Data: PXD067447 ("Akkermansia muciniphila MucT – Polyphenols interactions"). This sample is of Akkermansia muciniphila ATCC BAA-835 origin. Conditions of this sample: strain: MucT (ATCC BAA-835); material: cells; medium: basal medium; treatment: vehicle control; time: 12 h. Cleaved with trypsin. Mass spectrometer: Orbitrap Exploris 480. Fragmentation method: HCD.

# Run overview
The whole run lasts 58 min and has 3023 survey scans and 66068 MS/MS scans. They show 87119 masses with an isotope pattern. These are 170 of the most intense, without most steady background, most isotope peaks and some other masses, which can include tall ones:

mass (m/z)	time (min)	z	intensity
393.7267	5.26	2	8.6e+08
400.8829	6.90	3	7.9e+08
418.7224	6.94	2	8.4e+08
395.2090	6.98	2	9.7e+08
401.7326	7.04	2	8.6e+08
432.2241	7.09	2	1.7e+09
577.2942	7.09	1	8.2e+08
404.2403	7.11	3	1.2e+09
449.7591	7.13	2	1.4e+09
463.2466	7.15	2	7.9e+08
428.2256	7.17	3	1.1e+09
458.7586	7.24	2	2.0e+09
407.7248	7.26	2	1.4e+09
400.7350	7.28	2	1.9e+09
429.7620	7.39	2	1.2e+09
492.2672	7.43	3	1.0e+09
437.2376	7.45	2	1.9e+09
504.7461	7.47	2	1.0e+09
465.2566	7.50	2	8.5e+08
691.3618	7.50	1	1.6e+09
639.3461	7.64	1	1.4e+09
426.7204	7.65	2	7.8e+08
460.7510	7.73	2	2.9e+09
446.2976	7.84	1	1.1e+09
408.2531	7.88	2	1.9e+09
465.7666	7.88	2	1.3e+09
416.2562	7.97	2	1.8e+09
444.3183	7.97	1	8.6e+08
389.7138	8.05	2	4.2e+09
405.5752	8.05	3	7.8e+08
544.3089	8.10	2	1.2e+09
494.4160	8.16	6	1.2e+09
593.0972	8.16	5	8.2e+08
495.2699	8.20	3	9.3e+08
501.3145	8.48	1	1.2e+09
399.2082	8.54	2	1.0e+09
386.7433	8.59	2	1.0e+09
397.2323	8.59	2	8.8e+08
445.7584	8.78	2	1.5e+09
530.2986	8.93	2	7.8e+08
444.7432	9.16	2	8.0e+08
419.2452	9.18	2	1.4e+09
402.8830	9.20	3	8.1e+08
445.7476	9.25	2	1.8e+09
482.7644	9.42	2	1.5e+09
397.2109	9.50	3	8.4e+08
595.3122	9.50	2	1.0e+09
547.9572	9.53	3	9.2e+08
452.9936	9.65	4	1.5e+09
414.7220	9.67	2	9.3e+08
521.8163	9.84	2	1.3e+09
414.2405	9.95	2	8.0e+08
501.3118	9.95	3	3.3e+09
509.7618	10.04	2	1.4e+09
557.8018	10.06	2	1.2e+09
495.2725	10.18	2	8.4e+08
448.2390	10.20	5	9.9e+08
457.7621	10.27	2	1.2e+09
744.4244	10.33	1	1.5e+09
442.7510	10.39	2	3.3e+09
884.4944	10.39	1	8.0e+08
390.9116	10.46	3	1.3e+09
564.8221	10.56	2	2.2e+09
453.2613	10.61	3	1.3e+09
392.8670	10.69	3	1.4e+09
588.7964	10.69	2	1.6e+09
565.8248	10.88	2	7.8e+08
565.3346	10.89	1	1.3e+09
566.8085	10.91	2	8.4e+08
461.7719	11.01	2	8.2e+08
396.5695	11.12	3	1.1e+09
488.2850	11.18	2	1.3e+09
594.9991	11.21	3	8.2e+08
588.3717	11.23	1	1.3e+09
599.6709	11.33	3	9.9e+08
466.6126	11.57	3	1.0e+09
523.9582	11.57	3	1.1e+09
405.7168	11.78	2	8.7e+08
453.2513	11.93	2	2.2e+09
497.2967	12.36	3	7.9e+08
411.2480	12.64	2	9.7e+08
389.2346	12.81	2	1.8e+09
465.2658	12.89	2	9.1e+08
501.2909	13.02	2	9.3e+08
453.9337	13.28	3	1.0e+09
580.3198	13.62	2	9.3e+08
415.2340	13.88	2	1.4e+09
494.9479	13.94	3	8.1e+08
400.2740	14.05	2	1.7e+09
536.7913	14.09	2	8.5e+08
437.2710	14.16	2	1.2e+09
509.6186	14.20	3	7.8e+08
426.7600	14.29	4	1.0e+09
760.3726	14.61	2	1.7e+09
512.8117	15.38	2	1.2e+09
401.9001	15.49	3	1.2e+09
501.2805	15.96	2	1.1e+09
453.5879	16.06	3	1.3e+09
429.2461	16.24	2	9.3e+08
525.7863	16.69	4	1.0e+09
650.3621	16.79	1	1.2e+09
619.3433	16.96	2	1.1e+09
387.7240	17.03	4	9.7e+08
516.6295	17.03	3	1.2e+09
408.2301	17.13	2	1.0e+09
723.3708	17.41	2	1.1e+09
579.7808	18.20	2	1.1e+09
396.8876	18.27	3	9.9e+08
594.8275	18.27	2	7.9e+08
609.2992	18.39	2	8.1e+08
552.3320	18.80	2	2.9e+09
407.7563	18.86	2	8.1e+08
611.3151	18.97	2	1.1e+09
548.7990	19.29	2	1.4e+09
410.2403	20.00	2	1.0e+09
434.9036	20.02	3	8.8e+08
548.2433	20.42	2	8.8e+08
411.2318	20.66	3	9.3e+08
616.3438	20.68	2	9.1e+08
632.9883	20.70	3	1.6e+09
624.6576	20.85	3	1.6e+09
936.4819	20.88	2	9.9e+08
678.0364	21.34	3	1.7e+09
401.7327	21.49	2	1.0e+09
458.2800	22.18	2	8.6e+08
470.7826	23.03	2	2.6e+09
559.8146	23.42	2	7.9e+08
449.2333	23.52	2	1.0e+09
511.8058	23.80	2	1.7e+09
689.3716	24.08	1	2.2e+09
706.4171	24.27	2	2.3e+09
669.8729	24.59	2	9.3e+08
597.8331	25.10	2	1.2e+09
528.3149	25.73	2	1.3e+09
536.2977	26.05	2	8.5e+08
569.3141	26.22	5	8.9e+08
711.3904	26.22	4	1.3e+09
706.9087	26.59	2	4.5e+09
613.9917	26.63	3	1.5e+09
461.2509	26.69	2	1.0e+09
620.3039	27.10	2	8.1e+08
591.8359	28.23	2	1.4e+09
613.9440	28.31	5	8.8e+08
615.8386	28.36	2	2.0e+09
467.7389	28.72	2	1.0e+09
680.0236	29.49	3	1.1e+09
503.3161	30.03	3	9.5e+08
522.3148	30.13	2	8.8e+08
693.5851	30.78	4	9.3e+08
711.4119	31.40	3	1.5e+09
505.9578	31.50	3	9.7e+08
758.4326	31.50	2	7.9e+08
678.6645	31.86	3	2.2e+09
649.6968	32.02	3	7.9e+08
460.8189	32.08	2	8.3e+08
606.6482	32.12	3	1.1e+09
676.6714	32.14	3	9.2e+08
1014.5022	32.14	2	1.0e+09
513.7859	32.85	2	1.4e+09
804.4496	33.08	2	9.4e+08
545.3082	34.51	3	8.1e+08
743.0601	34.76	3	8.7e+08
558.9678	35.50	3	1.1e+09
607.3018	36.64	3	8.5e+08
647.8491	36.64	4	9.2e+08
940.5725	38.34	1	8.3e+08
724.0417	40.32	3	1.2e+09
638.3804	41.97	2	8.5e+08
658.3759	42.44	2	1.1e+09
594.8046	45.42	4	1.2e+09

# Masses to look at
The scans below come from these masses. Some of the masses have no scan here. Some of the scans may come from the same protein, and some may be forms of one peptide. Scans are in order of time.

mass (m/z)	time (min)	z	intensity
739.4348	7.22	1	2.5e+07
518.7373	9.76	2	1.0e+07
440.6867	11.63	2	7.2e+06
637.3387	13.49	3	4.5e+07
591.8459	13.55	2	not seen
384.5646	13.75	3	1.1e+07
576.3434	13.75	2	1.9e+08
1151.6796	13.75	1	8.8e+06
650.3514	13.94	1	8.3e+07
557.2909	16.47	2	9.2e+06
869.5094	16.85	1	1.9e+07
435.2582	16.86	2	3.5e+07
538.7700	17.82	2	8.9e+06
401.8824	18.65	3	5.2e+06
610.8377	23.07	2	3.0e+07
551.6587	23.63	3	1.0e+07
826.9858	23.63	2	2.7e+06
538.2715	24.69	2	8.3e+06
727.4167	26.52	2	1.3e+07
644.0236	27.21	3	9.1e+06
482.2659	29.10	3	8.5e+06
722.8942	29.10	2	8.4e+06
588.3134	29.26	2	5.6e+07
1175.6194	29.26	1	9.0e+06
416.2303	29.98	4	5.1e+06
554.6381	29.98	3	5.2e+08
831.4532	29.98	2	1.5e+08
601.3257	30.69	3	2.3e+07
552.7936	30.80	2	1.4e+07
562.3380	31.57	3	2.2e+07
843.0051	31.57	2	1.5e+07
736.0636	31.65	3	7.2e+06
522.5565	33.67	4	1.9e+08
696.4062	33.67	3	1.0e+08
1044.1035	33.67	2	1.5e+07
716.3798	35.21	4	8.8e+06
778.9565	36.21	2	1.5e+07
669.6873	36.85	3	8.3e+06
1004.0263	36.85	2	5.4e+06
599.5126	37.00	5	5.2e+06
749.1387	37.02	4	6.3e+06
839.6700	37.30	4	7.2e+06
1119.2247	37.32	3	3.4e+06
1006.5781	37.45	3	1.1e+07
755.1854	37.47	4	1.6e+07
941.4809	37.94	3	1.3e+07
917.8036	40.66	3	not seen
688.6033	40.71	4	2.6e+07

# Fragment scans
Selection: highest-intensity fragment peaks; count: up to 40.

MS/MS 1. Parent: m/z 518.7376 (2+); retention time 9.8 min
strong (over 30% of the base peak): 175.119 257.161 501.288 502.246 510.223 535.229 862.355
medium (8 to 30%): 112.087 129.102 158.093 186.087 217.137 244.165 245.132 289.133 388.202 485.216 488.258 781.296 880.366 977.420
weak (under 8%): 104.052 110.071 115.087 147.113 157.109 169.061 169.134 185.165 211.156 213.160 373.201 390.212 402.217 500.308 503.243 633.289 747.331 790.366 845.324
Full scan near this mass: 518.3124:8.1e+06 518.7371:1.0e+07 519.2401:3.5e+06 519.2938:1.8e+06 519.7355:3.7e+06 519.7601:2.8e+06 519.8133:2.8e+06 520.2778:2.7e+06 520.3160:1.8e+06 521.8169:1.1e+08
What it could be:
1. RVMDMNDR: 0.99
Marked peaks: y1 at 175.119, y4 at 535.229, y6 at 781.296, y7 at 880.366, b4 at 502.246, b5 at 633.289, b6 at 747.331, b7 at 862.355, y1-H2O at 157.109, y1-NH3 at 158.093, b4-NH3 at 485.216, b7-NH3 at 845.324, prec-NH3++ at 510.223, imm(M) at 104.052, imm(R-NH3) at 112.087

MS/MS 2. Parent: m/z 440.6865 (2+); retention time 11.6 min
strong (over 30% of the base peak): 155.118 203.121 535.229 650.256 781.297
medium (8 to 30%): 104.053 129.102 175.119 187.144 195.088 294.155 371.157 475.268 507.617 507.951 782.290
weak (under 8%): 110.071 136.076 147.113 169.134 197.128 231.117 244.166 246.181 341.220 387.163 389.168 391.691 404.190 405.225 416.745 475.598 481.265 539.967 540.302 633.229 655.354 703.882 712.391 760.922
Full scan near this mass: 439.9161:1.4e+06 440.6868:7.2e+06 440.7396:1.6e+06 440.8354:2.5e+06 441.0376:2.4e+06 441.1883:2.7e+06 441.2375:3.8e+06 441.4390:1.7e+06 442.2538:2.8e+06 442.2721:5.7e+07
Compared with scan 1, this peptide measures about 156.10 Da lighter. Shared peaks include scan 1's y1, y4 and y6.
What it could be:
1. VMDMNDR: 0.99
Marked peaks: y1 at 175.119, y3 at 404.190, y4 at 535.229, y5 at 650.256, y6 at 781.297, b2 at 231.117, y3-NH3 at 387.163, y5-NH3 at 633.229, a2 at 203.121, imm(M) at 104.053

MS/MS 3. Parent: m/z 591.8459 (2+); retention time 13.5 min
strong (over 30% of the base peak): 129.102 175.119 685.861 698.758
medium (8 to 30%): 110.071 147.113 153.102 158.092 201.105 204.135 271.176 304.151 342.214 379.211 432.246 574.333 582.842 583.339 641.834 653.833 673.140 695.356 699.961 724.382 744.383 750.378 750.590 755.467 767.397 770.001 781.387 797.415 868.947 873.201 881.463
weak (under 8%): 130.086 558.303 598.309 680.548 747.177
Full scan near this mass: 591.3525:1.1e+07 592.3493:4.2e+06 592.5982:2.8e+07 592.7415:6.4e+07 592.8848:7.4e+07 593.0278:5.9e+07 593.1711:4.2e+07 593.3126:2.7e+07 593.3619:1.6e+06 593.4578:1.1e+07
What it could be:
1. QGKNPLIVEGK: 0.90
Marked peaks: y1 at 147.113, y2 at 204.135, y4 at 432.246, y7 at 755.467, y1-H2O at 129.102, y1-NH3 at 130.086, a2 at 158.092, prec-H2O++ at 582.842, prec-NH3++ at 583.339

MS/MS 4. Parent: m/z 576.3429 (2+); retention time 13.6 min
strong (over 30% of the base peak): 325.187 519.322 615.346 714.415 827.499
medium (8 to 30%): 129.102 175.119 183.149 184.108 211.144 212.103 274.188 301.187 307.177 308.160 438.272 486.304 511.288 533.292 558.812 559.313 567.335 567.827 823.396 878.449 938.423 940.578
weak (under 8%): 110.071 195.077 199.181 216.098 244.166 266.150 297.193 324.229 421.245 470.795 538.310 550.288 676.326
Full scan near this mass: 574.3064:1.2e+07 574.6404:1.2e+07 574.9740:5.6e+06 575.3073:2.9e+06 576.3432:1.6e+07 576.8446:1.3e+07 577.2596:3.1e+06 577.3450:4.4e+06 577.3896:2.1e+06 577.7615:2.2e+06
What it could be:
1. NPLIVEGKGPK: 0.99
Marked peaks: y2 at 244.166, y3 at 301.187, y5 at 486.304, y6 at 615.346, y7 at 714.415, y8 at 827.499, y9 at 940.578, y9++ at 470.795, y10++ at 519.322, b2 at 212.103, b3 at 325.187, b4 at 438.272, y1-H2O at 129.102, b2-NH3 at 195.077, b3-H2O at 307.177, b3-NH3 at 308.160, b4-NH3 at 421.245, a2 at 184.108, a3 at 297.193, prec-H2O++ at 567.335, prec-NH3++ at 567.827, PL-CO internal at 183.149, PL internal at 211.144, PLI internal at 324.229

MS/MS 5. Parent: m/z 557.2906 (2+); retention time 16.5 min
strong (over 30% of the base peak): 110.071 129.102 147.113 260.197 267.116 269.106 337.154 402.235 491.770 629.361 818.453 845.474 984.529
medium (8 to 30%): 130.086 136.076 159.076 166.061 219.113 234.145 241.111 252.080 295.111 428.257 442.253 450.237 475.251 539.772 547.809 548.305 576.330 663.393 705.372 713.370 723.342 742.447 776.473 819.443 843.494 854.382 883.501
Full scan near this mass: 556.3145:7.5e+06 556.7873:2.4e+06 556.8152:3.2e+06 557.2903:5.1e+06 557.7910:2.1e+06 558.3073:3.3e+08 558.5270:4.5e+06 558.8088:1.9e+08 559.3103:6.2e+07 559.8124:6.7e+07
What it could be:
1. MHGGTALADLK: 0.90
Marked peaks: y1 at 147.113, y2 at 260.197, y9 at 845.474, y10++ at 491.770, b2 at 269.106, b9 at 854.382, y1-H2O at 129.102, y1-NH3 at 130.086, a2 at 241.111, imm(H) at 110.071

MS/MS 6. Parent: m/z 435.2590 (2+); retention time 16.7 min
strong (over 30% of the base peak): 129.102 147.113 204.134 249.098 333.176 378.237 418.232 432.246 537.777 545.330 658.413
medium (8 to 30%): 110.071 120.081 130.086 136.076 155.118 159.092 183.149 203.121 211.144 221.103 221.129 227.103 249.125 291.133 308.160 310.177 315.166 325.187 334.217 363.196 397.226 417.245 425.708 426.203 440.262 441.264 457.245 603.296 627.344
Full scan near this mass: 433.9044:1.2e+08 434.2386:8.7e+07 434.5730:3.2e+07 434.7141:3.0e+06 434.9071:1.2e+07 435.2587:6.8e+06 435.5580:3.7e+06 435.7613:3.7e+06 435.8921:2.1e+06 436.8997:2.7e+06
Compared with scan 4, this peptide measures about 282.17 Da lighter. Shared peaks include scan 4's b3. Shifted by that mass: that scan's y5 to 204.134 (y2 here), y6 to 333.176 (y3 here), y7 to 432.246 (y4 here), y8 to 545.330 (y5 here), y9 to 658.413 (y6 here).
What it could be:
1. NPLIVEGK: 0.99
Marked peaks: y1 at 147.113, y2 at 204.134, y3 at 333.176, y4 at 432.246, y5 at 545.330, y6 at 658.413, y7++ at 378.237, b3 at 325.187, y1-H2O at 129.102, y1-NH3 at 130.086, y3-H2O at 315.166, b3-NH3 at 308.160, PL-CO internal at 183.149, PL internal at 211.144

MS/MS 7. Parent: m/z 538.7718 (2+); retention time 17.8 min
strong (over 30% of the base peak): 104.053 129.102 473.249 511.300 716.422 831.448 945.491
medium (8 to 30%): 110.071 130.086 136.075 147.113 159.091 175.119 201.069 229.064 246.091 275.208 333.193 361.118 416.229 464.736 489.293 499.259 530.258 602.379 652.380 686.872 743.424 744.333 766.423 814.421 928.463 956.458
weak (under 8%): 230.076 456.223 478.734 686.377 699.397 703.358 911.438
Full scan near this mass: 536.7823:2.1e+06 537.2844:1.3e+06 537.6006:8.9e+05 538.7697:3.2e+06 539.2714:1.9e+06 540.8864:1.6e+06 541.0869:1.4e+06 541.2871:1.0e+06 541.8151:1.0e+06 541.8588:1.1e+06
What it could be:
1. MNDNLRWK: 0.99
Marked peaks: y1 at 147.113, y2 at 333.193, y3 at 489.293, y4 at 602.379, y5 at 716.422, y6 at 831.448, y6++ at 416.229, y7 at 945.491, y7++ at 473.249, b2 at 246.091, b3 at 361.118, y1-H2O at 129.102, y1-NH3 at 130.086, y5-NH3 at 699.397, y6-NH3 at 814.421, y7-NH3 at 928.463, y7-NH3++ at 464.736, b2-NH3 at 229.064, prec-NH3++ at 530.258, ND internal at 230.076, imm(M) at 104.053, imm(W) at 159.091

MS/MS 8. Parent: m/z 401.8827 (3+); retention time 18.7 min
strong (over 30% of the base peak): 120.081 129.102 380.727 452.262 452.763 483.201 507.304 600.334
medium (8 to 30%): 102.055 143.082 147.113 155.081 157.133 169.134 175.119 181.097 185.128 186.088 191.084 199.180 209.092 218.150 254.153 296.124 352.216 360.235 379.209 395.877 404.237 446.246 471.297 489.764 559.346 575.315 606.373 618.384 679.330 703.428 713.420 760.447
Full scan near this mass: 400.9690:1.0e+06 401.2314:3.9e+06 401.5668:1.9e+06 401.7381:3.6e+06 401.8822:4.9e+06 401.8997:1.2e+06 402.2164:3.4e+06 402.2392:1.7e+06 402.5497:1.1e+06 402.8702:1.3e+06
What it could be:
1. QPSMGPVFGRK: 0.99
Marked peaks: y1 at 147.113, y3 at 360.235, y4 at 507.304, y4++ at 254.153, y5 at 606.373, y6 at 703.428, y6++ at 352.216, y7 at 760.447, y7++ at 380.727, y8++ at 446.246, y9++ at 489.764, y1-H2O at 129.102, b2-NH3 at 209.092, b3-NH3 at 296.124, b5-H2O at 483.201, b7-H2O at 679.330, prec-H2O+++ at 395.877, GP internal at 155.081, imm(F) at 120.081

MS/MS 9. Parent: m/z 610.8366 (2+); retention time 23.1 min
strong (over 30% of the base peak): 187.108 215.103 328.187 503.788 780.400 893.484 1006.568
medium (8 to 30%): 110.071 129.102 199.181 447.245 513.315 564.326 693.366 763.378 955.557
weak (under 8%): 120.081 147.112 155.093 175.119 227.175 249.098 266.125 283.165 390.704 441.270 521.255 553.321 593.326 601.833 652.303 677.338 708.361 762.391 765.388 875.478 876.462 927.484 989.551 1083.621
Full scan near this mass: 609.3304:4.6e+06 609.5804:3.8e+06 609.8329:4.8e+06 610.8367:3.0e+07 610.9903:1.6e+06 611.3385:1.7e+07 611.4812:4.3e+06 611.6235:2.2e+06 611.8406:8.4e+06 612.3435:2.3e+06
What it could be:
1. DVLLSENRFK: 0.99
Marked peaks: y1 at 147.112, y4 at 564.326, y5 at 693.366, y6 at 780.400, y6++ at 390.704, y7 at 893.484, y7++ at 447.245, y8 at 1006.568, y8++ at 503.788, y9++ at 553.321, b2 at 215.103, b3 at 328.187, b4 at 441.270, b8 at 927.484, y1-H2O at 129.102, y6-H2O at 762.391, y6-NH3 at 763.378, y7-H2O at 875.478, y7-NH3 at 876.462, a2 at 187.108, prec-H2O++ at 601.833, LL-CO internal at 199.181, LL internal at 227.175, imm(F) at 120.081

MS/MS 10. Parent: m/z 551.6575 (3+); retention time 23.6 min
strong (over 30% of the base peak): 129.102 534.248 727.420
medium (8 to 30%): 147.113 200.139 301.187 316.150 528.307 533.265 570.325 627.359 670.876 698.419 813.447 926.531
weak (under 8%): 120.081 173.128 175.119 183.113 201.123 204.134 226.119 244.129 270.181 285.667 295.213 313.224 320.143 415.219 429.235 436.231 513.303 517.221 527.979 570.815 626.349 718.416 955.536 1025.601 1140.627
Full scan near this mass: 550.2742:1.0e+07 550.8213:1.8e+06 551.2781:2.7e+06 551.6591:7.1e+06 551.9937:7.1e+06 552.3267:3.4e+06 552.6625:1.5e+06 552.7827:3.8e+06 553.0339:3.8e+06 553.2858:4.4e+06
What it could be:
1. AKISLDVLDKPATPGK: 0.99
Marked peaks: y1 at 147.113, y2 at 204.134, y3 at 301.187, y6 at 570.325, y6++ at 285.667, y7 at 698.419, y8 at 813.447, y9 at 926.531, y10 at 1025.601, y10++ at 513.303, y11 at 1140.627, y11++ at 570.815, y12++ at 627.359, y13++ at 670.876, y14++ at 727.420, y15+++ at 527.979, b2 at 200.139, b3 at 313.224, y1-H2O at 129.102, y14-H2O++ at 718.416, b2-NH3 at 183.113, b3-H2O at 295.213, IS-CO internal at 173.128, IS internal at 201.123, DK internal at 244.129, SLD internal at 316.150, SLDV internal at 415.219, ISLD internal at 429.235

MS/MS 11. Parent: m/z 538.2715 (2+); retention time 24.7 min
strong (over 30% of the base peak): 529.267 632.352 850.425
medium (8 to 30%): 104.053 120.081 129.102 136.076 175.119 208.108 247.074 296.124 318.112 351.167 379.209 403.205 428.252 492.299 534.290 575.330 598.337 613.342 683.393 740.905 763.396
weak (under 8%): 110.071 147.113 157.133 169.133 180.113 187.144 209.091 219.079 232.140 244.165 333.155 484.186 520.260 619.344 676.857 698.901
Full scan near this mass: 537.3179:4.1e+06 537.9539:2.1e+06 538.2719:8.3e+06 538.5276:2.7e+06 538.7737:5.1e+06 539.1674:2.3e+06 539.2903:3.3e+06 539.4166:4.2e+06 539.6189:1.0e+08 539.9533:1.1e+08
Compared with scan 8, this peptide measures about 128.10 Da lighter. Shifted by that mass: that scan's y3 to 232.140 (y2 here), y4 to 379.209 (y3 here), y6 to 575.330 (y5 here), y7 to 632.352 (y6 here).
What it could be:
1. QPSMGPVFGR: 0.99
Marked peaks: y1 at 175.119, y2 at 232.140, y3 at 379.209, y5 at 575.330, y6 at 632.352, y7 at 763.396, y8 at 850.425, b2-H2O at 208.108, b2-NH3 at 209.091, b3-NH3 at 296.124, b5-NH3 at 484.186, prec-H2O++ at 529.267, SM internal at 219.079, imm(M) at 104.053, imm(F) at 120.081

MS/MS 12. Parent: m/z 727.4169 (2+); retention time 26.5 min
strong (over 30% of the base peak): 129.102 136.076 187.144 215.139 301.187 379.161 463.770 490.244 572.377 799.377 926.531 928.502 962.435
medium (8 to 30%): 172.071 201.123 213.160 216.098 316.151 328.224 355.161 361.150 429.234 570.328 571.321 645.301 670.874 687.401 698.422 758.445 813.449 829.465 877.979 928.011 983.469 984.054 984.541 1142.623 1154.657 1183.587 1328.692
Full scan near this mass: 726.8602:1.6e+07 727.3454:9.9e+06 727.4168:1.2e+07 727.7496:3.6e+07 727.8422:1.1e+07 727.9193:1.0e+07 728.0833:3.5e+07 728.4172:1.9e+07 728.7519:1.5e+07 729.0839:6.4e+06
Relative to scan 10, the neutral mass is about 199.13 Da lighter. The peaks in common include that scan's y3, y6, y7, y8, y9 and y13++.
What it could be:
1. ISLDVLDKPATPGK: 0.99
Marked peaks: y3 at 301.187, y6 at 570.328, y7 at 698.422, y8 at 813.449, y9 at 926.531, y9++ at 463.770, y13++ at 670.874, b2 at 201.123, b4 at 429.234, y1-H2O at 129.102, SLD internal at 316.151
Probably co-isolated: NTYIYPPDPSMR (2+), giving b2 at 216.098, b3 at 379.161, y4 at 490.244, y7 at 799.377, y8 at 962.435

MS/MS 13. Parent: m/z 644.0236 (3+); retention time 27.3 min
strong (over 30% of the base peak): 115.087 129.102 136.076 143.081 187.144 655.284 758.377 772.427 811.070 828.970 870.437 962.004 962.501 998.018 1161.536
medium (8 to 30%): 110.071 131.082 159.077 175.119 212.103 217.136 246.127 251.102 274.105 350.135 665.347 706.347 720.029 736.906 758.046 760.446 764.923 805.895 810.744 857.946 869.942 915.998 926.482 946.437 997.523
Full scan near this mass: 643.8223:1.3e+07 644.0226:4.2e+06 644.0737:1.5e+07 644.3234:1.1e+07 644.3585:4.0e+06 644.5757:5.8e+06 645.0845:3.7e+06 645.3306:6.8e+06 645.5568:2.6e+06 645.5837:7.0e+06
What it could be:
1. VC[+71.0371]LALRQPSMGPVFGRK: 0.40
2. none of these: 0.60
Marked peaks: y7 at 760.446, y13++ at 736.906, y14++ at 772.427, y15++ at 828.970, y16++ at 915.998, y1-H2O at 129.102, a2 at 246.127

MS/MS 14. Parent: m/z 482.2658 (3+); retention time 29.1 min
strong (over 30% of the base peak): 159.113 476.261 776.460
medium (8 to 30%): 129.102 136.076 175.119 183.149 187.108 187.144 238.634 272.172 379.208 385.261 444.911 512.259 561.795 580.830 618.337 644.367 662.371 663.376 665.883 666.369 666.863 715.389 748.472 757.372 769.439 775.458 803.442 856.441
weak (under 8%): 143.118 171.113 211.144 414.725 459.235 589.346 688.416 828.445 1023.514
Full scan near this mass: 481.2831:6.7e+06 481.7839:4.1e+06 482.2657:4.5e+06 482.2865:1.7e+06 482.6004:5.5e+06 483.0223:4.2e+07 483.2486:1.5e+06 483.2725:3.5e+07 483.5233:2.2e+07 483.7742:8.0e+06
What it could be:
1. LGVDEKDVIPFGR: 0.99
Marked peaks: y1 at 175.119, y3 at 379.208, y4 at 476.261, y4++ at 238.634, y5 at 589.346, y6 at 688.416, y7 at 803.442, b2 at 171.113, b7 at 757.372, b8 at 856.441, y4-NH3 at 459.235, a2 at 143.118, a8 at 828.445

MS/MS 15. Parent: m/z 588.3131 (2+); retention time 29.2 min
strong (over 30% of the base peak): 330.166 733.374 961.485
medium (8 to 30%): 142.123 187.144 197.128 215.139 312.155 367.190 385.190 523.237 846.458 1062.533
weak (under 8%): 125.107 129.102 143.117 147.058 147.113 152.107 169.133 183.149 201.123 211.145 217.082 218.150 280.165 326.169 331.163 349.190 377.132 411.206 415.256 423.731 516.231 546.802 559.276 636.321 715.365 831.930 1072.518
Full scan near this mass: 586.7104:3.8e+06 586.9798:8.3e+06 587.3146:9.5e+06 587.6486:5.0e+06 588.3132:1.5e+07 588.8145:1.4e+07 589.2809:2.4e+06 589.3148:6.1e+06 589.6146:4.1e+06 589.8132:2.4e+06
What it could be:
1. LTDLPIC[+71.0371]MAK: 0.90
Marked peaks: y1 at 147.113, y2 at 218.150, y3 at 349.190, y4 at 523.237, y5 at 636.321, y6 at 733.374, y6++ at 367.190, y7 at 846.458, y7++ at 423.731, y8 at 961.485, y9 at 1062.533, b2 at 215.139, b3 at 330.166, y1-H2O at 129.102, y2-NH3 at 201.123, b2-H2O at 197.128, b3-H2O at 312.155, a2 at 187.144, LP-CO internal at 183.149, LP internal at 211.145, TD internal at 217.082, DLP internal at 326.169, C[+71.0371]MA internal at 377.132, PIC[+71.0371] internal at 385.190, PIC[+71.0371]M internal at 516.231

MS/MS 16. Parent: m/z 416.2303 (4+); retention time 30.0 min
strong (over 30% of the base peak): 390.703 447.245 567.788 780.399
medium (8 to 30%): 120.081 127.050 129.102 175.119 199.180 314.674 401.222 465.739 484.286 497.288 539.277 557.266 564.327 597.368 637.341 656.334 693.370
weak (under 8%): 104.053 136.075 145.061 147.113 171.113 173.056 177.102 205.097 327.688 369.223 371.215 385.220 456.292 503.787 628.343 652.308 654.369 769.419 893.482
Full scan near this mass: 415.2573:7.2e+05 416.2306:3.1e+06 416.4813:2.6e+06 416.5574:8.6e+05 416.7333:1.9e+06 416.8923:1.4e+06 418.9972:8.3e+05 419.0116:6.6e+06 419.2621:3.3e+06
Relative to scan 9, the neutral mass is about 441.23 Da heavier. The peaks in common include that scan's y1, y4, y5, y6, y6++, y7, y7++ and y8++. Shifted by that mass: that scan's b2 to 656.334 (b6 here), b3 to 769.419 (b7 here).
What it could be:
1. GDLRDVLLSENRFK: 0.99
Marked peaks: y1 at 147.113, y4 at 564.327, y5 at 693.370, y6 at 780.399, y6++ at 390.703, y7 at 893.482, y7++ at 447.245, y8++ at 503.787, y12+++ at 497.288, b2 at 173.056, b5 at 557.266, b6 at 656.334, b7 at 769.419, y1-H2O at 129.102, a2 at 145.061, a6 at 628.343, DLR internal at 385.220, LRDV internal at 484.286, imm(F) at 120.081

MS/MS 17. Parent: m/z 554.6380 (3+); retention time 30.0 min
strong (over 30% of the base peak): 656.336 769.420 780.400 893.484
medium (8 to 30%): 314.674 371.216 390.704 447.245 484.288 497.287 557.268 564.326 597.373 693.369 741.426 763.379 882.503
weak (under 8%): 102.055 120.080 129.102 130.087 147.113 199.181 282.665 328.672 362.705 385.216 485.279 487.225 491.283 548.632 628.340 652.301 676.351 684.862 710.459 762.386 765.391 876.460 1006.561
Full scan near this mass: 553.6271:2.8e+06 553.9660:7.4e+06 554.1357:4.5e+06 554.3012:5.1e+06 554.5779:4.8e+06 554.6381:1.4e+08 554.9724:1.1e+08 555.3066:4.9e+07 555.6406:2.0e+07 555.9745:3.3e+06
The same neutral mass as scan 16, in a different charge state and at about the same time. Shared peaks include that scan's y1, y4, y5, y6, y6++, y7, y7++ and y12+++.
What it could be:
1. GDLRDVLLSENRFK: 0.99
Marked peaks: y1 at 147.113, y4 at 564.326, y4++ at 282.665, y5 at 693.369, y6 at 780.400, y6++ at 390.704, y7 at 893.484, y7++ at 447.245, y8 at 1006.561, y12+++ at 497.287, b5 at 557.268, b6 at 656.336, b6++ at 328.672, b7 at 769.420, b7++ at 385.216, b8 at 882.503, b12++ at 684.862, y1-H2O at 129.102, y1-NH3 at 130.087, y6-H2O at 762.386, y6-NH3 at 763.379, y7-NH3 at 876.460, a6 at 628.340, a7 at 741.426, prec-H2O+++ at 548.632, LRDV internal at 484.288, SENR internal at 487.225, imm(E) at 102.055, imm(F) at 120.080

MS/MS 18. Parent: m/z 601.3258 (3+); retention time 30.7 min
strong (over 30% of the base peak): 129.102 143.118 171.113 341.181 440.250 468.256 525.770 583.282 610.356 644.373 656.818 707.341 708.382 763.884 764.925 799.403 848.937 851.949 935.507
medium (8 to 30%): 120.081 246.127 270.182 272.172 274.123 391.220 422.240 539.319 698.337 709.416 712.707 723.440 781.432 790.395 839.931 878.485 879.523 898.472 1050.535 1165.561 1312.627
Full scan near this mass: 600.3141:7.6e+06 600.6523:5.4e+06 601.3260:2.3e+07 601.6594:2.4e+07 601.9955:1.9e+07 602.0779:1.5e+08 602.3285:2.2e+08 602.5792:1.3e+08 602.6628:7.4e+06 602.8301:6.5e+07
What it could be:
1. VC[+71.0371]LALRQPSMGPVFGR: 0.40
2. none of these: 0.60
Marked peaks: y13++ at 708.382, y14++ at 764.925, y15++ at 851.949, b2 at 274.123, b6-H2O at 709.416, b8-NH3 at 935.507, b8-NH3++ at 468.256, a2 at 246.127, imm(F) at 120.081

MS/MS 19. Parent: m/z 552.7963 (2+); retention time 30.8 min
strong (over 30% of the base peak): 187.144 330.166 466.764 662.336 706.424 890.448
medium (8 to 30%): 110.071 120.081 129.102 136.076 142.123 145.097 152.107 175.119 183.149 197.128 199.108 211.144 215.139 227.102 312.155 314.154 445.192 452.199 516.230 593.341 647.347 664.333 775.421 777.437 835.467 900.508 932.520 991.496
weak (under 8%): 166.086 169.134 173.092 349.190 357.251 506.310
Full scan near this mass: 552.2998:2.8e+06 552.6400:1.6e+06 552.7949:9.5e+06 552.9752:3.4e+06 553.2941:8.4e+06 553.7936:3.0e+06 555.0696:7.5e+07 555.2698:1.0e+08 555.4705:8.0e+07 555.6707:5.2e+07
Compared with scan 15, the neutral mass is about 71.03 Da lighter. The peaks in common include that scan's b2, b3 and y3. Moved by the same mass: scan 15's y4 to 452.199, y6 to 662.336, y7 to 775.421, y8 to 890.448, y9 to 991.496.
What it could be:
1. LTDLPICMAK: 0.99
Marked peaks: y3 at 349.190, y4 at 452.199, y6 at 662.336, y7 at 775.421, y8 at 890.448, y9 at 991.496, b2 at 215.139, b3 at 330.166, y1-H2O at 129.102, b2-H2O at 197.128, b3-H2O at 312.155, a2 at 187.144, LP-CO internal at 183.149, LP internal at 211.144, PIC internal at 314.154, PICM internal at 445.192, PICMA internal at 516.230

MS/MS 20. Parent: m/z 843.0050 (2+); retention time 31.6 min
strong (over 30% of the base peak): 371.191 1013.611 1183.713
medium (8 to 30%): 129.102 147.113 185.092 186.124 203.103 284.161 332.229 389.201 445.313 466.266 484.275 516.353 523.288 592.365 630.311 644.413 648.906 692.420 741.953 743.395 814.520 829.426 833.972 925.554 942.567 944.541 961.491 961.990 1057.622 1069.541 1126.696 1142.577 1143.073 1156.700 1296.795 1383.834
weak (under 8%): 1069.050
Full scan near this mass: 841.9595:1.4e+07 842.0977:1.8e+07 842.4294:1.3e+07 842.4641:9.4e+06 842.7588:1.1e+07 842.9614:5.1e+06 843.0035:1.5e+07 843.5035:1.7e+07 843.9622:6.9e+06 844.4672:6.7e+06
What it could be:
1. TTVSIGLAQGLQAIGKK: 0.99
Marked peaks: y1 at 147.113, y3 at 332.229, y4 at 445.313, y5 at 516.353, y6 at 644.413, y8 at 814.520, y9 at 942.567, y10 at 1013.611, y11 at 1126.696, y12 at 1183.713, y12++ at 592.365, y13 at 1296.795, y13++ at 648.906, y14 at 1383.834, y14++ at 692.420, y15++ at 741.953, b2 at 203.103, b4 at 389.201, y1-H2O at 129.102, y9-NH3 at 925.554, b2-H2O at 185.092, b3-H2O at 284.161, b4-H2O at 371.191, b5-H2O at 484.275, GK internal at 186.124
Probably co-isolated: TGEDKVIAAVDKALEK (2+), giving b6 at 630.311, b7 at 743.395, y9 at 944.541, y10 at 1057.622, y11 at 1156.700

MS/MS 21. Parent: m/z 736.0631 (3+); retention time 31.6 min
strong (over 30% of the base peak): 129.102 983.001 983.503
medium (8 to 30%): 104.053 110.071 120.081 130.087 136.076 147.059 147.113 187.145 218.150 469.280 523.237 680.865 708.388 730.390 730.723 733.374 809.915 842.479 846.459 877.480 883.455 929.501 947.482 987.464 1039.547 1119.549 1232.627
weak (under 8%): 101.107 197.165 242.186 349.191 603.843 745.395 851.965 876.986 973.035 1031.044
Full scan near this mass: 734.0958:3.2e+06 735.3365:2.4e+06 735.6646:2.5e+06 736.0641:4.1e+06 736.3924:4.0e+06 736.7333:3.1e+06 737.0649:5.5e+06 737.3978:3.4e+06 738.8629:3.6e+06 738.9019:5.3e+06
Relative to scan 15, this peptide measures about 1030.56 Da heavier. Shared peaks include that scan's y1, y2, y3, y4, y6 and y7.
What it could be:
1. KLAQFEASRLTDLPIC[+71.0371]MAK: 0.90
Marked peaks: y1 at 147.113, y2 at 218.150, y3 at 349.191, y4 at 523.237, y6 at 733.374, y7 at 846.459, y13++ at 745.395, y14++ at 809.915, y15++ at 883.455, y16++ at 947.482, y17++ at 983.001, y18++ at 1039.547, b2 at 242.186, b12++ at 680.865, b15++ at 842.479, b16++ at 929.501, y1-H2O at 129.102, y1-NH3 at 130.087, a1 at 101.107, prec-NH3+++ at 730.390, imm(M) at 104.053, imm(F) at 120.081, prec-NH3+++ M+1 at 730.723, y17++ M+1 at 983.503

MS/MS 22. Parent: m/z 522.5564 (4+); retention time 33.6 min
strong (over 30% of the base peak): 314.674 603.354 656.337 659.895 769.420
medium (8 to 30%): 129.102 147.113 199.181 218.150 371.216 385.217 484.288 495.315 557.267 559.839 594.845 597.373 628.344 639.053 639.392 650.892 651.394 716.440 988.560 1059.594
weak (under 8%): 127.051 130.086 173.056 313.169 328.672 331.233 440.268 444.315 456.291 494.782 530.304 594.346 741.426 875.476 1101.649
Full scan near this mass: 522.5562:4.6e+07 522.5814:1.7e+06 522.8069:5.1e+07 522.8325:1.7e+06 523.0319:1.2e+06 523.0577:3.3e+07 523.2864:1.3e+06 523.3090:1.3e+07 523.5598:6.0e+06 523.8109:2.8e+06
Against scan 17, this peptide measures about 425.30 Da heavier. Recurring here: scan 17's b5, b6, b6++, b7, b7++ and y1. Shifted by that mass, divided by the ion's charge: scan 17's y4++ to 495.315 (y8++ here), y6++ to 603.354 (y10++ here), y7++ to 659.895 (y11++ here), y12+++ to 639.053 (y16+++ here).
What it could be:
1. GDLRDVLLSENRFKLLAK: 0.99
Marked peaks: y1 at 147.113, y2 at 218.150, y3 at 331.233, y4 at 444.315, y8++ at 495.315, y9++ at 559.839, y10++ at 603.354, y11++ at 659.895, y11+++ at 440.268, y12++ at 716.440, y16+++ at 639.053, b2 at 173.056, b5 at 557.267, b6 at 656.337, b6++ at 328.672, b7 at 769.420, b7++ at 385.217, y1-H2O at 129.102, y1-NH3 at 130.086, y9-NH3 at 1101.649, y10-H2O++ at 594.346, y10-NH3++ at 594.845, y11-H2O++ at 650.892, a6 at 628.344, a7 at 741.426, LRDV internal at 484.288, y16+++ M+1 at 639.392, y11-H2O++ M+1 at 651.394

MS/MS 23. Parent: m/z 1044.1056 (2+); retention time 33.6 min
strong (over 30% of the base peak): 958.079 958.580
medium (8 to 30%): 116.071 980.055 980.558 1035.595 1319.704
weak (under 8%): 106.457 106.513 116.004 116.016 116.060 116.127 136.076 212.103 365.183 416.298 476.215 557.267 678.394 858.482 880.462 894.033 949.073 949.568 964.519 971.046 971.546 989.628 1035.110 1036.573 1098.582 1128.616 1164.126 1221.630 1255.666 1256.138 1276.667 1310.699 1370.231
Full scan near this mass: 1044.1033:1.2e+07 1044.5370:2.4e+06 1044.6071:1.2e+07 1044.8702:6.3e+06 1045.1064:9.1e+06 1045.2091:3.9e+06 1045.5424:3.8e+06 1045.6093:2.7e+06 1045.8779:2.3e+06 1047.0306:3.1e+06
What it could be:
1. GDLRDVLLSENRFKLLAK: 0.60
2. none of these: 0.40
Marked peaks: y8 at 989.628, y16++ at 958.079, b5 at 557.267, b10 at 1098.582, b17++ at 971.046, y16-H2O++ at 949.073, y16-NH3++ at 949.568, prec-NH3++ at 1035.595, y16++ M+1 at 958.580, b17++ M+1 at 971.546

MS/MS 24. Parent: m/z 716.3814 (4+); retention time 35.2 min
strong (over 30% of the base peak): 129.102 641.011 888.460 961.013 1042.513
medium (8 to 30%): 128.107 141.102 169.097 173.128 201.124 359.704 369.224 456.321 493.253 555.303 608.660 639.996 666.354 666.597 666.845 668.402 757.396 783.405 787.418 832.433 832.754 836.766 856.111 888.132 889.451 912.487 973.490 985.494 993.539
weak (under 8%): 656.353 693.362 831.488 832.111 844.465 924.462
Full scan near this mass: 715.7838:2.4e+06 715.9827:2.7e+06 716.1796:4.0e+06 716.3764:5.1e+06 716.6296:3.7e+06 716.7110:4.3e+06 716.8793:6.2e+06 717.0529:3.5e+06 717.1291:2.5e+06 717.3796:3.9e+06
What it could be:
1. VTPAFSDCINKLGVDEKDVIPFGRNK: 0.60
2. none of these: 0.40
Marked peaks: y6++ at 359.704, y7 at 831.488, y14++ at 787.418, y22+++ at 832.111, y24+++ at 888.132, y24++++ at 666.354, b2 at 201.124, y1-H2O at 129.102, a2 at 173.128, y24+++ M+1 at 888.460
Probably co-isolated: KITIPDPNNIGPMTTWPPR (3+), giving y3 at 369.224, b4 at 456.321, y4 at 555.303, y5 at 656.353, b6 at 668.402, y8 at 985.494, b9 at 993.539, y9 at 1042.513

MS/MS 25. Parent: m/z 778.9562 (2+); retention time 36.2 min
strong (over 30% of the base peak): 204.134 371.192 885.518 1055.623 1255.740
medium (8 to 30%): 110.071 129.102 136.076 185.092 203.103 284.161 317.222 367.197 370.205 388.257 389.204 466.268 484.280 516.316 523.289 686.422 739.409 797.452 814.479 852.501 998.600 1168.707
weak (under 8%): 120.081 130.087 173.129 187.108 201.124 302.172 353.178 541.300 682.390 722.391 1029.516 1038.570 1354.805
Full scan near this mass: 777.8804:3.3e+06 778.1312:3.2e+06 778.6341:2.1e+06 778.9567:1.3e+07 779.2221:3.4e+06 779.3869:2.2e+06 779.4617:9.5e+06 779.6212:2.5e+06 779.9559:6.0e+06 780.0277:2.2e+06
Relative to scan 20, the neutral mass is about 128.10 Da lighter. The peaks in common include that scan's b2 and b4. Shifted by that mass: that scan's y3 to 204.134 (y2 here), y4 to 317.222 (y3 here), y5 to 388.257 (y4 here), y6 to 516.316 (y5 here), y8 to 686.422 (y7 here).
What it could be:
1. TTVSIGLAQGLQAIGK: 0.99
Marked peaks: y2 at 204.134, y3 at 317.222, y4 at 388.257, y5 at 516.316, y7 at 686.422, y8 at 814.479, y9 at 885.518, y10 at 998.600, y11 at 1055.623, y12 at 1168.707, y13 at 1255.740, y14 at 1354.805, b2 at 203.103, b3 at 302.172, b4 at 389.204, y1-H2O at 129.102, y1-NH3 at 130.087, y2-NH3 at 187.108, y8-NH3 at 797.452, b2-H2O at 185.092, b3-H2O at 284.161, b4-H2O at 371.192, b5-H2O at 484.280, b6-H2O at 541.300, TV-CO internal at 173.129, TV internal at 201.124

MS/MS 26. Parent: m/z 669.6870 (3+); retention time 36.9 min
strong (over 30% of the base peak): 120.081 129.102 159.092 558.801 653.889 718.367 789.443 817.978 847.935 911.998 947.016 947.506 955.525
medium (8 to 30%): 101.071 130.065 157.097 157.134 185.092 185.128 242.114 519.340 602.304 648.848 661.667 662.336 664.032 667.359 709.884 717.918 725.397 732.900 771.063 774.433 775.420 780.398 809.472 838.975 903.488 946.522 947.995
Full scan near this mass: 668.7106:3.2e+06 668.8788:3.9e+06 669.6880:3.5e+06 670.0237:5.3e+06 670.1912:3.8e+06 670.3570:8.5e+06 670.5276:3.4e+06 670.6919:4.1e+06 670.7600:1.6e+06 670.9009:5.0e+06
What it could be:
1. LAQFEASRLTDLPICMAK: 0.90
Marked peaks: y6 at 662.336, y7 at 775.420, y13++ at 709.884, y15++ at 847.935, b2 at 185.128, y1-H2O at 129.102, a2 at 157.134, imm(Q) at 101.071, imm(F) at 120.081

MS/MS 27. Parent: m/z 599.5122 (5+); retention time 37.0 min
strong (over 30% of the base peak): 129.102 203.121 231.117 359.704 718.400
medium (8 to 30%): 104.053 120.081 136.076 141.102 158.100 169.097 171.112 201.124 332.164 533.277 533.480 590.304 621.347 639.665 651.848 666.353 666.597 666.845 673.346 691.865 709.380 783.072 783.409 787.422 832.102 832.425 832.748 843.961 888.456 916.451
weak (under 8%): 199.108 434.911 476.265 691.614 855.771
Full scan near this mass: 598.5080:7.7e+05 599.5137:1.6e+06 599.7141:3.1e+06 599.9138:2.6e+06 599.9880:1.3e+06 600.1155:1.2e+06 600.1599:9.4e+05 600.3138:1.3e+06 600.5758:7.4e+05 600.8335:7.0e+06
What it could be:
1. MVTPAFSDCINKLGVDEKDVIPFGRNK: 0.90
Marked peaks: y5 at 621.347, y6 at 718.400, y6++ at 359.704, y11+++ at 434.911, y12++ at 709.380, y14++ at 787.422, y15++ at 843.961, y21+++ at 783.072, y22+++ at 832.102, y23+++ at 855.771, y24^5 at 533.277, b2 at 231.117, b3 at 332.164, y1-H2O at 129.102, a2 at 203.121, PA-CO internal at 141.102, PA internal at 169.097, LG internal at 171.112, TP internal at 199.108, VT internal at 201.124, imm(M) at 104.053, imm(F) at 120.081, y24^5 M+1 at 533.480, y21+++ M+1 at 783.409

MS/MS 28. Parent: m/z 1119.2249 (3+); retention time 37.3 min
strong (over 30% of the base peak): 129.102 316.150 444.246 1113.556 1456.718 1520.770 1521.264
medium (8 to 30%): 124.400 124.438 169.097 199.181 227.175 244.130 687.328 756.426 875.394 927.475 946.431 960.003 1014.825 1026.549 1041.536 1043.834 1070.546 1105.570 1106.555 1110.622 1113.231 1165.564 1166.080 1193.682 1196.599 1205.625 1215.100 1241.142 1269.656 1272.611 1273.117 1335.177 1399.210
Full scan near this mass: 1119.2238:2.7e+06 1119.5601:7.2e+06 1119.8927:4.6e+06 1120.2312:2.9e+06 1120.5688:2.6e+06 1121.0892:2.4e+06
What it could be:
1. LLEEAQKDVWHRWNLYQSIAGMGADKPAE: 0.99
Marked peaks: y3 at 316.150, y4 at 444.246, y7 at 687.328, y9 at 875.394, y10 at 946.431, y20++ at 1165.564, y21++ at 1215.100, y22++ at 1272.611, y27+++ at 1043.834, b2 at 227.175, b8 at 927.475, b9 at 1026.549, b15++ at 960.003, b16++ at 1041.536, b17++ at 1105.570, b19++ at 1205.625, b20++ at 1241.142, b21++ at 1269.656, b22++ at 1335.177, b24++ at 1399.210, b25++ at 1456.718, b26++ at 1520.770, b19-H2O++ at 1196.599, a2 at 199.181, prec-H2O+++ at 1113.231, prec-NH3+++ at 1113.556, PA internal at 169.097, KD internal at 244.130, y22++ M+1 at 1273.117, b26++ M+1 at 1521.264

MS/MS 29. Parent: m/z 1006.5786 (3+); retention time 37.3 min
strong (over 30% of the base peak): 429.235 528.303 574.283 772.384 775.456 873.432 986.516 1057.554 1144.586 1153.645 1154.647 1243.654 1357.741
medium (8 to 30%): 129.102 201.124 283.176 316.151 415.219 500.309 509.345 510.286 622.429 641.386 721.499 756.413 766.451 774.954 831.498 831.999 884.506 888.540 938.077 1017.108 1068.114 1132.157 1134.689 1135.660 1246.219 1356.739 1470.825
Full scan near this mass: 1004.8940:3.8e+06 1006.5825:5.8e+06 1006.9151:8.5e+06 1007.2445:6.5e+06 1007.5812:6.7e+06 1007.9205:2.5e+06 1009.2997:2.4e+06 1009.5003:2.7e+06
What it could be:
1. ISLDVLDKPATPGKLILVSAITPTPSGEGK: 0.99
Marked peaks: y6 at 574.283, y8 at 772.384, y9 at 873.432, y10 at 986.516, y11 at 1057.554, y12 at 1144.586, y13 at 1243.654, y14 at 1356.739, b2 at 201.124, b4 at 429.235, b5 at 528.303, b6 at 641.386, b7 at 756.413, b8 at 884.506, b11 at 1153.645, b15++ at 774.954, b16++ at 831.498, y1-H2O at 129.102, y3-NH3 at 316.151, a5 at 500.309, PGK internal at 283.176, SLDV internal at 415.219, PGKLI internal at 509.345, PGKLIL internal at 622.429, b15++ M+1 at 775.456, b16++ M+1 at 831.999, b11 M+1 at 1154.647, y14 M+1 at 1357.741

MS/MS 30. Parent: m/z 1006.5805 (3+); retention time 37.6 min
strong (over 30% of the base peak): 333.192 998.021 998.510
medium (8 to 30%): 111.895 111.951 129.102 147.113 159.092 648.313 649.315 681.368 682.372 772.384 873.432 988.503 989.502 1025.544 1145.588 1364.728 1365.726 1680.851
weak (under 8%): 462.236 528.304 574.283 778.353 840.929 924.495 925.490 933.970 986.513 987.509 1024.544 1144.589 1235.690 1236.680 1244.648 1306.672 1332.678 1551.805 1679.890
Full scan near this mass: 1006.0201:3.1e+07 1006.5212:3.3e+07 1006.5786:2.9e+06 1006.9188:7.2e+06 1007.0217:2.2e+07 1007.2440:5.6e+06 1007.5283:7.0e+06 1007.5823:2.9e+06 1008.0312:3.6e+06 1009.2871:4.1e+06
The same precursor as scan 29 and at about the same time. Recurring here: scan 29's b5, y6, y8, y9, y10 and y12.
What it could be:
1. ISLDVLDKPATPGKLILVSAITPTPSGEGK: 0.60
2. none of these: 0.40
Marked peaks: y1 at 147.113, y6 at 574.283, y8 at 772.384, y9 at 873.432, y10 at 986.513, y12 at 1144.589, b5 at 528.304, y1-H2O at 129.102, y12 M+1 at 1145.588
Probably co-isolated: QALRPDLETPIEWEWK (2+), giving y2 at 333.192, y3 at 462.236, y4 at 648.313, b6 at 681.368, b9 at 1024.544

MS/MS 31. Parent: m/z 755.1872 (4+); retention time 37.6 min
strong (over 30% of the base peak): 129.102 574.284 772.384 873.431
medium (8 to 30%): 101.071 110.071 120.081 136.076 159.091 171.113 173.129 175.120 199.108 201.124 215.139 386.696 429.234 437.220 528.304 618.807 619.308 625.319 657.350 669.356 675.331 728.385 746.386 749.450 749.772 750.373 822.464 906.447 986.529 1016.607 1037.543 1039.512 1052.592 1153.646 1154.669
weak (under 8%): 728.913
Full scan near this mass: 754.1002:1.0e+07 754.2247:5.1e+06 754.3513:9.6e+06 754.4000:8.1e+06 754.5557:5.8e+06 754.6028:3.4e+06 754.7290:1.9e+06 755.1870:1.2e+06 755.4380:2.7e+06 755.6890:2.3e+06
The same neutral mass as scan 29, in a different charge state and at about the same time. The peaks in common include that scan's b2, b4, b5, b11, y6, y8 and y9.
What it could be:
1. ISLDVLDKPATPGKLILVSAITPTPSGEGK: 0.90
Marked peaks: y6 at 574.284, y7 at 675.331, y8 at 772.384, y8++ at 386.696, y9 at 873.431, y9++ at 437.220, b2 at 201.124, b4 at 429.234, b5 at 528.304, b10 at 1052.592, b11 at 1153.646, b20++ at 1016.607, b22+++ at 749.450, y1-H2O at 129.102, a2 at 173.129, TP-CO internal at 171.113, TP internal at 199.108, IT internal at 215.139

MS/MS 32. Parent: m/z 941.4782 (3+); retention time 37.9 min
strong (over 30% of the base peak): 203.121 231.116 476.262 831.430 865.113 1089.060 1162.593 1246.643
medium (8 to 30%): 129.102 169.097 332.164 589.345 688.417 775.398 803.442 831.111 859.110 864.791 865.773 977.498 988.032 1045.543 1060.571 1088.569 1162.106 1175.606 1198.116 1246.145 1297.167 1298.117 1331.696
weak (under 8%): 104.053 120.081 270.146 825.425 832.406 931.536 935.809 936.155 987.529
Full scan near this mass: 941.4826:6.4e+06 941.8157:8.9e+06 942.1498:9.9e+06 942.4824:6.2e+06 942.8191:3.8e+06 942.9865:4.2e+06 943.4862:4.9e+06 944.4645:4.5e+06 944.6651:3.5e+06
Against scan 14, this peptide measures about 1377.64 Da heavier. Shared peaks include scan 14's y4, y5, y6 and y7.
What it could be:
1. MVTPAFSDC[+71.0371]INKLGVDEKDVIPFGR: 0.70
2. none of these: 0.30
Marked peaks: y4 at 476.262, y5 at 589.345, y6 at 688.417, y7 at 803.442, y8 at 931.536, y9 at 1060.571, y10 at 1175.606, y12 at 1331.696, y17++ at 987.529, y22++ at 1246.145, b2 at 231.116, b3 at 332.164, a2 at 203.121, prec-NH3+++ at 935.809, TPA internal at 270.146, imm(M) at 104.053, imm(F) at 120.081, y17++ M+1 at 988.032

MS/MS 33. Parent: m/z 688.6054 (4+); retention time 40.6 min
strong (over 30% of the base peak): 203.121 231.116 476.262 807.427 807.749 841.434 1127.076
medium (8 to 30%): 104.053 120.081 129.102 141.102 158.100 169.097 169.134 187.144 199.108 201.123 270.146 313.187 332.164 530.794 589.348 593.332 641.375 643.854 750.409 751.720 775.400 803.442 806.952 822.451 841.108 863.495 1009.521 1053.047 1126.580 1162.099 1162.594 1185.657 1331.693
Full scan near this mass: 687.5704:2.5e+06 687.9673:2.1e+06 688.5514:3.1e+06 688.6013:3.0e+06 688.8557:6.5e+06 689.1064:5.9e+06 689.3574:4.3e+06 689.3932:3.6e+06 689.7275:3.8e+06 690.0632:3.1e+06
Against scan 27, this peptide measures about 242.13 Da lighter. The peaks in common include that scan's b2 and b3. Moved by the same mass: that scan's y6 to 476.262 (y4 here).
What it could be:
1. MVTPAFSDCINKLGVDEKDVIPFGR: 0.90
Marked peaks: y4 at 476.262, y5 at 589.348, y7 at 803.442, y9++ at 530.794, y12 at 1331.693, y18++ at 1009.521, y19++ at 1053.047, y20++ at 1126.580, y21++ at 1162.099, y22+++ at 807.427, y23+++ at 841.108, b2 at 231.116, b3 at 332.164, a2 at 203.121, PA-CO internal at 141.102, PA internal at 169.097, TP internal at 199.108, VT internal at 201.123, TPA internal at 270.146, imm(M) at 104.053, imm(F) at 120.081, y20++ M+1 at 1127.076, y21++ M+1 at 1162.594

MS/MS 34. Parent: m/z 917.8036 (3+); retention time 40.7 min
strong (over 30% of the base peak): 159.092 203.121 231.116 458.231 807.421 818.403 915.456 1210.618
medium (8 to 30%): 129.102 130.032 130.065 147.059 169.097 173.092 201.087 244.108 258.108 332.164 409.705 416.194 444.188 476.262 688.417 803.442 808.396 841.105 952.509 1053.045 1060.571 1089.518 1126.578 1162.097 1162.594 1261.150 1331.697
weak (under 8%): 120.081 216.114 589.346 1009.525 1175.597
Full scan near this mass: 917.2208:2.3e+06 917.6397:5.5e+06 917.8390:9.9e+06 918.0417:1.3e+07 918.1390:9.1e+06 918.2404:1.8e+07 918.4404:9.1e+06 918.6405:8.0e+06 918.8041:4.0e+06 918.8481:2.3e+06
The same neutral mass as scan 33, in a different charge state and at about the same time. Recurring here: that scan's y4, y5, y7, y12, y18++, y19++, y20++ and y21++.
What it could be:
1. MVTPAFSDCINKLGVDEKDVIPFGR: 0.99
Marked peaks: y4 at 476.262, y5 at 589.346, y6 at 688.417, y7 at 803.442, y9 at 1060.571, y10 at 1175.597, y12 at 1331.697, y18++ at 1009.525, y19++ at 1053.045, y20++ at 1126.578, y21++ at 1162.097, y22++ at 1210.618, y23++ at 1261.150, b2 at 231.116, b3 at 332.164, a2 at 203.121, imm(F) at 120.081, y21++ M+1 at 1162.594

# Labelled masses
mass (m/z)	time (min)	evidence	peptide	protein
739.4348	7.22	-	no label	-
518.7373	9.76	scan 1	RVMDMNDR	fhs
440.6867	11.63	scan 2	VMDMNDR	fhs
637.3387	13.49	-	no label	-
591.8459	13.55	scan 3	QGKNPLIVEGK	Pyruvate flavodoxin/ferredoxin oxidoreductase domain protein (B2UQ98)
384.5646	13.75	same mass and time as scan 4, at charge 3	NPLIVEGKGPK	Pyruvate flavodoxin/ferredoxin oxidoreductase domain protein (B2UQ98)
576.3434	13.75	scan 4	NPLIVEGKGPK	Pyruvate flavodoxin/ferredoxin oxidoreductase domain protein (B2UQ98)
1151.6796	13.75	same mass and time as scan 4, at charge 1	NPLIVEGKGPK	Pyruvate flavodoxin/ferredoxin oxidoreductase domain protein (B2UQ98)
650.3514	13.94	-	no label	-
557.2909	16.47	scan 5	MHGGTALADLK	fhs
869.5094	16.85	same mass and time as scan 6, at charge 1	NPLIVEGK	Pyruvate flavodoxin/ferredoxin oxidoreductase domain protein (B2UQ98)
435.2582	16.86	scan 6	NPLIVEGK	Pyruvate flavodoxin/ferredoxin oxidoreductase domain protein (B2UQ98)
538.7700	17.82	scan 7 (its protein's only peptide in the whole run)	MNDNLRWK	Nucleotidyltransferase substrate binding protein, HI0074 family (B2UM64) (rests on one peptide)
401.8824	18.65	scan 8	QPSMGPVFGRK	fhs
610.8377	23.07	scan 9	DVLLSENRFK	Pyruvate flavodoxin/ferredoxin oxidoreductase domain protein (B2UQ98)
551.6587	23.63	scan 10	AKISLDVLDKPATPGK	fhs
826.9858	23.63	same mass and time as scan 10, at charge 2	AKISLDVLDKPATPGK	fhs
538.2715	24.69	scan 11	QPSMGPVFGR	fhs
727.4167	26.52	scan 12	ISLDVLDKPATPGK	fhs
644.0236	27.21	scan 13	VC[+71.0371]LALRQPSMGPVFGRK (only a guess)	fhs, if the peptide is right
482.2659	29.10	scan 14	LGVDEKDVIPFGR	fhs
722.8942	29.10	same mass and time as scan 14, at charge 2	LGVDEKDVIPFGR	fhs
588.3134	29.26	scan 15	LTDLPIC[+71.0371]MAK	fhs
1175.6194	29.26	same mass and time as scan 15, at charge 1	LTDLPIC[+71.0371]MAK	fhs
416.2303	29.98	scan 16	GDLRDVLLSENRFK	Pyruvate flavodoxin/ferredoxin oxidoreductase domain protein (B2UQ98)
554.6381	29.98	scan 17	GDLRDVLLSENRFK	Pyruvate flavodoxin/ferredoxin oxidoreductase domain protein (B2UQ98)
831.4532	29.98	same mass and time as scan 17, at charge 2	GDLRDVLLSENRFK	Pyruvate flavodoxin/ferredoxin oxidoreductase domain protein (B2UQ98)
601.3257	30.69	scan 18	VC[+71.0371]LALRQPSMGPVFGR (only a guess)	fhs, if the peptide is right
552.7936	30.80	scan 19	LTDLPICMAK	fhs
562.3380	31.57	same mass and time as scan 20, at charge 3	TTVSIGLAQGLQAIGKK	fhs
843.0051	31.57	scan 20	TTVSIGLAQGLQAIGKK	fhs
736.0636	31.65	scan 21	KLAQFEASRLTDLPIC[+71.0371]MAK	fhs
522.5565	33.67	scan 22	GDLRDVLLSENRFKLLAK	Pyruvate flavodoxin/ferredoxin oxidoreductase domain protein (B2UQ98)
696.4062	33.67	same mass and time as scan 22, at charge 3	GDLRDVLLSENRFKLLAK	Pyruvate flavodoxin/ferredoxin oxidoreductase domain protein (B2UQ98)
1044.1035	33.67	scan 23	GDLRDVLLSENRFKLLAK (uncertain)	Pyruvate flavodoxin/ferredoxin oxidoreductase domain protein (B2UQ98), if the peptide is right
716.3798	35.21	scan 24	VTPAFSDCINKLGVDEKDVIPFGRNK (uncertain)	fhs, if the peptide is right
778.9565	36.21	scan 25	TTVSIGLAQGLQAIGK	fhs
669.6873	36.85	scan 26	LAQFEASRLTDLPICMAK	fhs
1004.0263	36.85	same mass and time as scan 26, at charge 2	LAQFEASRLTDLPICMAK	fhs
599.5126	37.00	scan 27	MVTPAFSDCINKLGVDEKDVIPFGRNK	fhs
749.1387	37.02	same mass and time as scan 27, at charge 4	MVTPAFSDCINKLGVDEKDVIPFGRNK	fhs
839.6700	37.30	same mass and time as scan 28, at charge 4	LLEEAQKDVWHRWNLYQSIAGMGADKPAE	Pyruvate flavodoxin/ferredoxin oxidoreductase domain protein (B2UQ98)
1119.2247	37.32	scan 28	LLEEAQKDVWHRWNLYQSIAGMGADKPAE	Pyruvate flavodoxin/ferredoxin oxidoreductase domain protein (B2UQ98)
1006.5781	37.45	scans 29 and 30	ISLDVLDKPATPGKLILVSAITPTPSGEGK	fhs
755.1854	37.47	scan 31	ISLDVLDKPATPGKLILVSAITPTPSGEGK	fhs
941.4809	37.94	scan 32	MVTPAFSDC[+71.0371]INKLGVDEKDVIPFGR (uncertain)	fhs, if the peptide is right
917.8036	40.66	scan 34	MVTPAFSDCINKLGVDEKDVIPFGR	fhs
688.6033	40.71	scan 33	MVTPAFSDCINKLGVDEKDVIPFGR	fhs

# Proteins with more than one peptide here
- Scans 1, 2, 5, 8, 10, 11, 12, 14, 15, 19, 20, 21, 25, 26, 27, 29, 31, 33 and 34: 16 peptides of Formate--tetrahydrofolate ligase (fhs, B2UN63). These scans cover residues 18-93, 100-110, 169-176, 338-348 and 472-490 of its 557 residues. Scans 13, 18, 24, 30 and 32 may belong here too.
- Scans 3, 4, 6, 9, 16, 17, 22 and 28: 7 peptides of Pyruvate flavodoxin/ferredoxin oxidoreductase domain protein (Amuc_0799, B2UQ98). These scans cover residues 1124-1155 and 1164-1192 of its 1192 residues. Scan 23 may belong here too.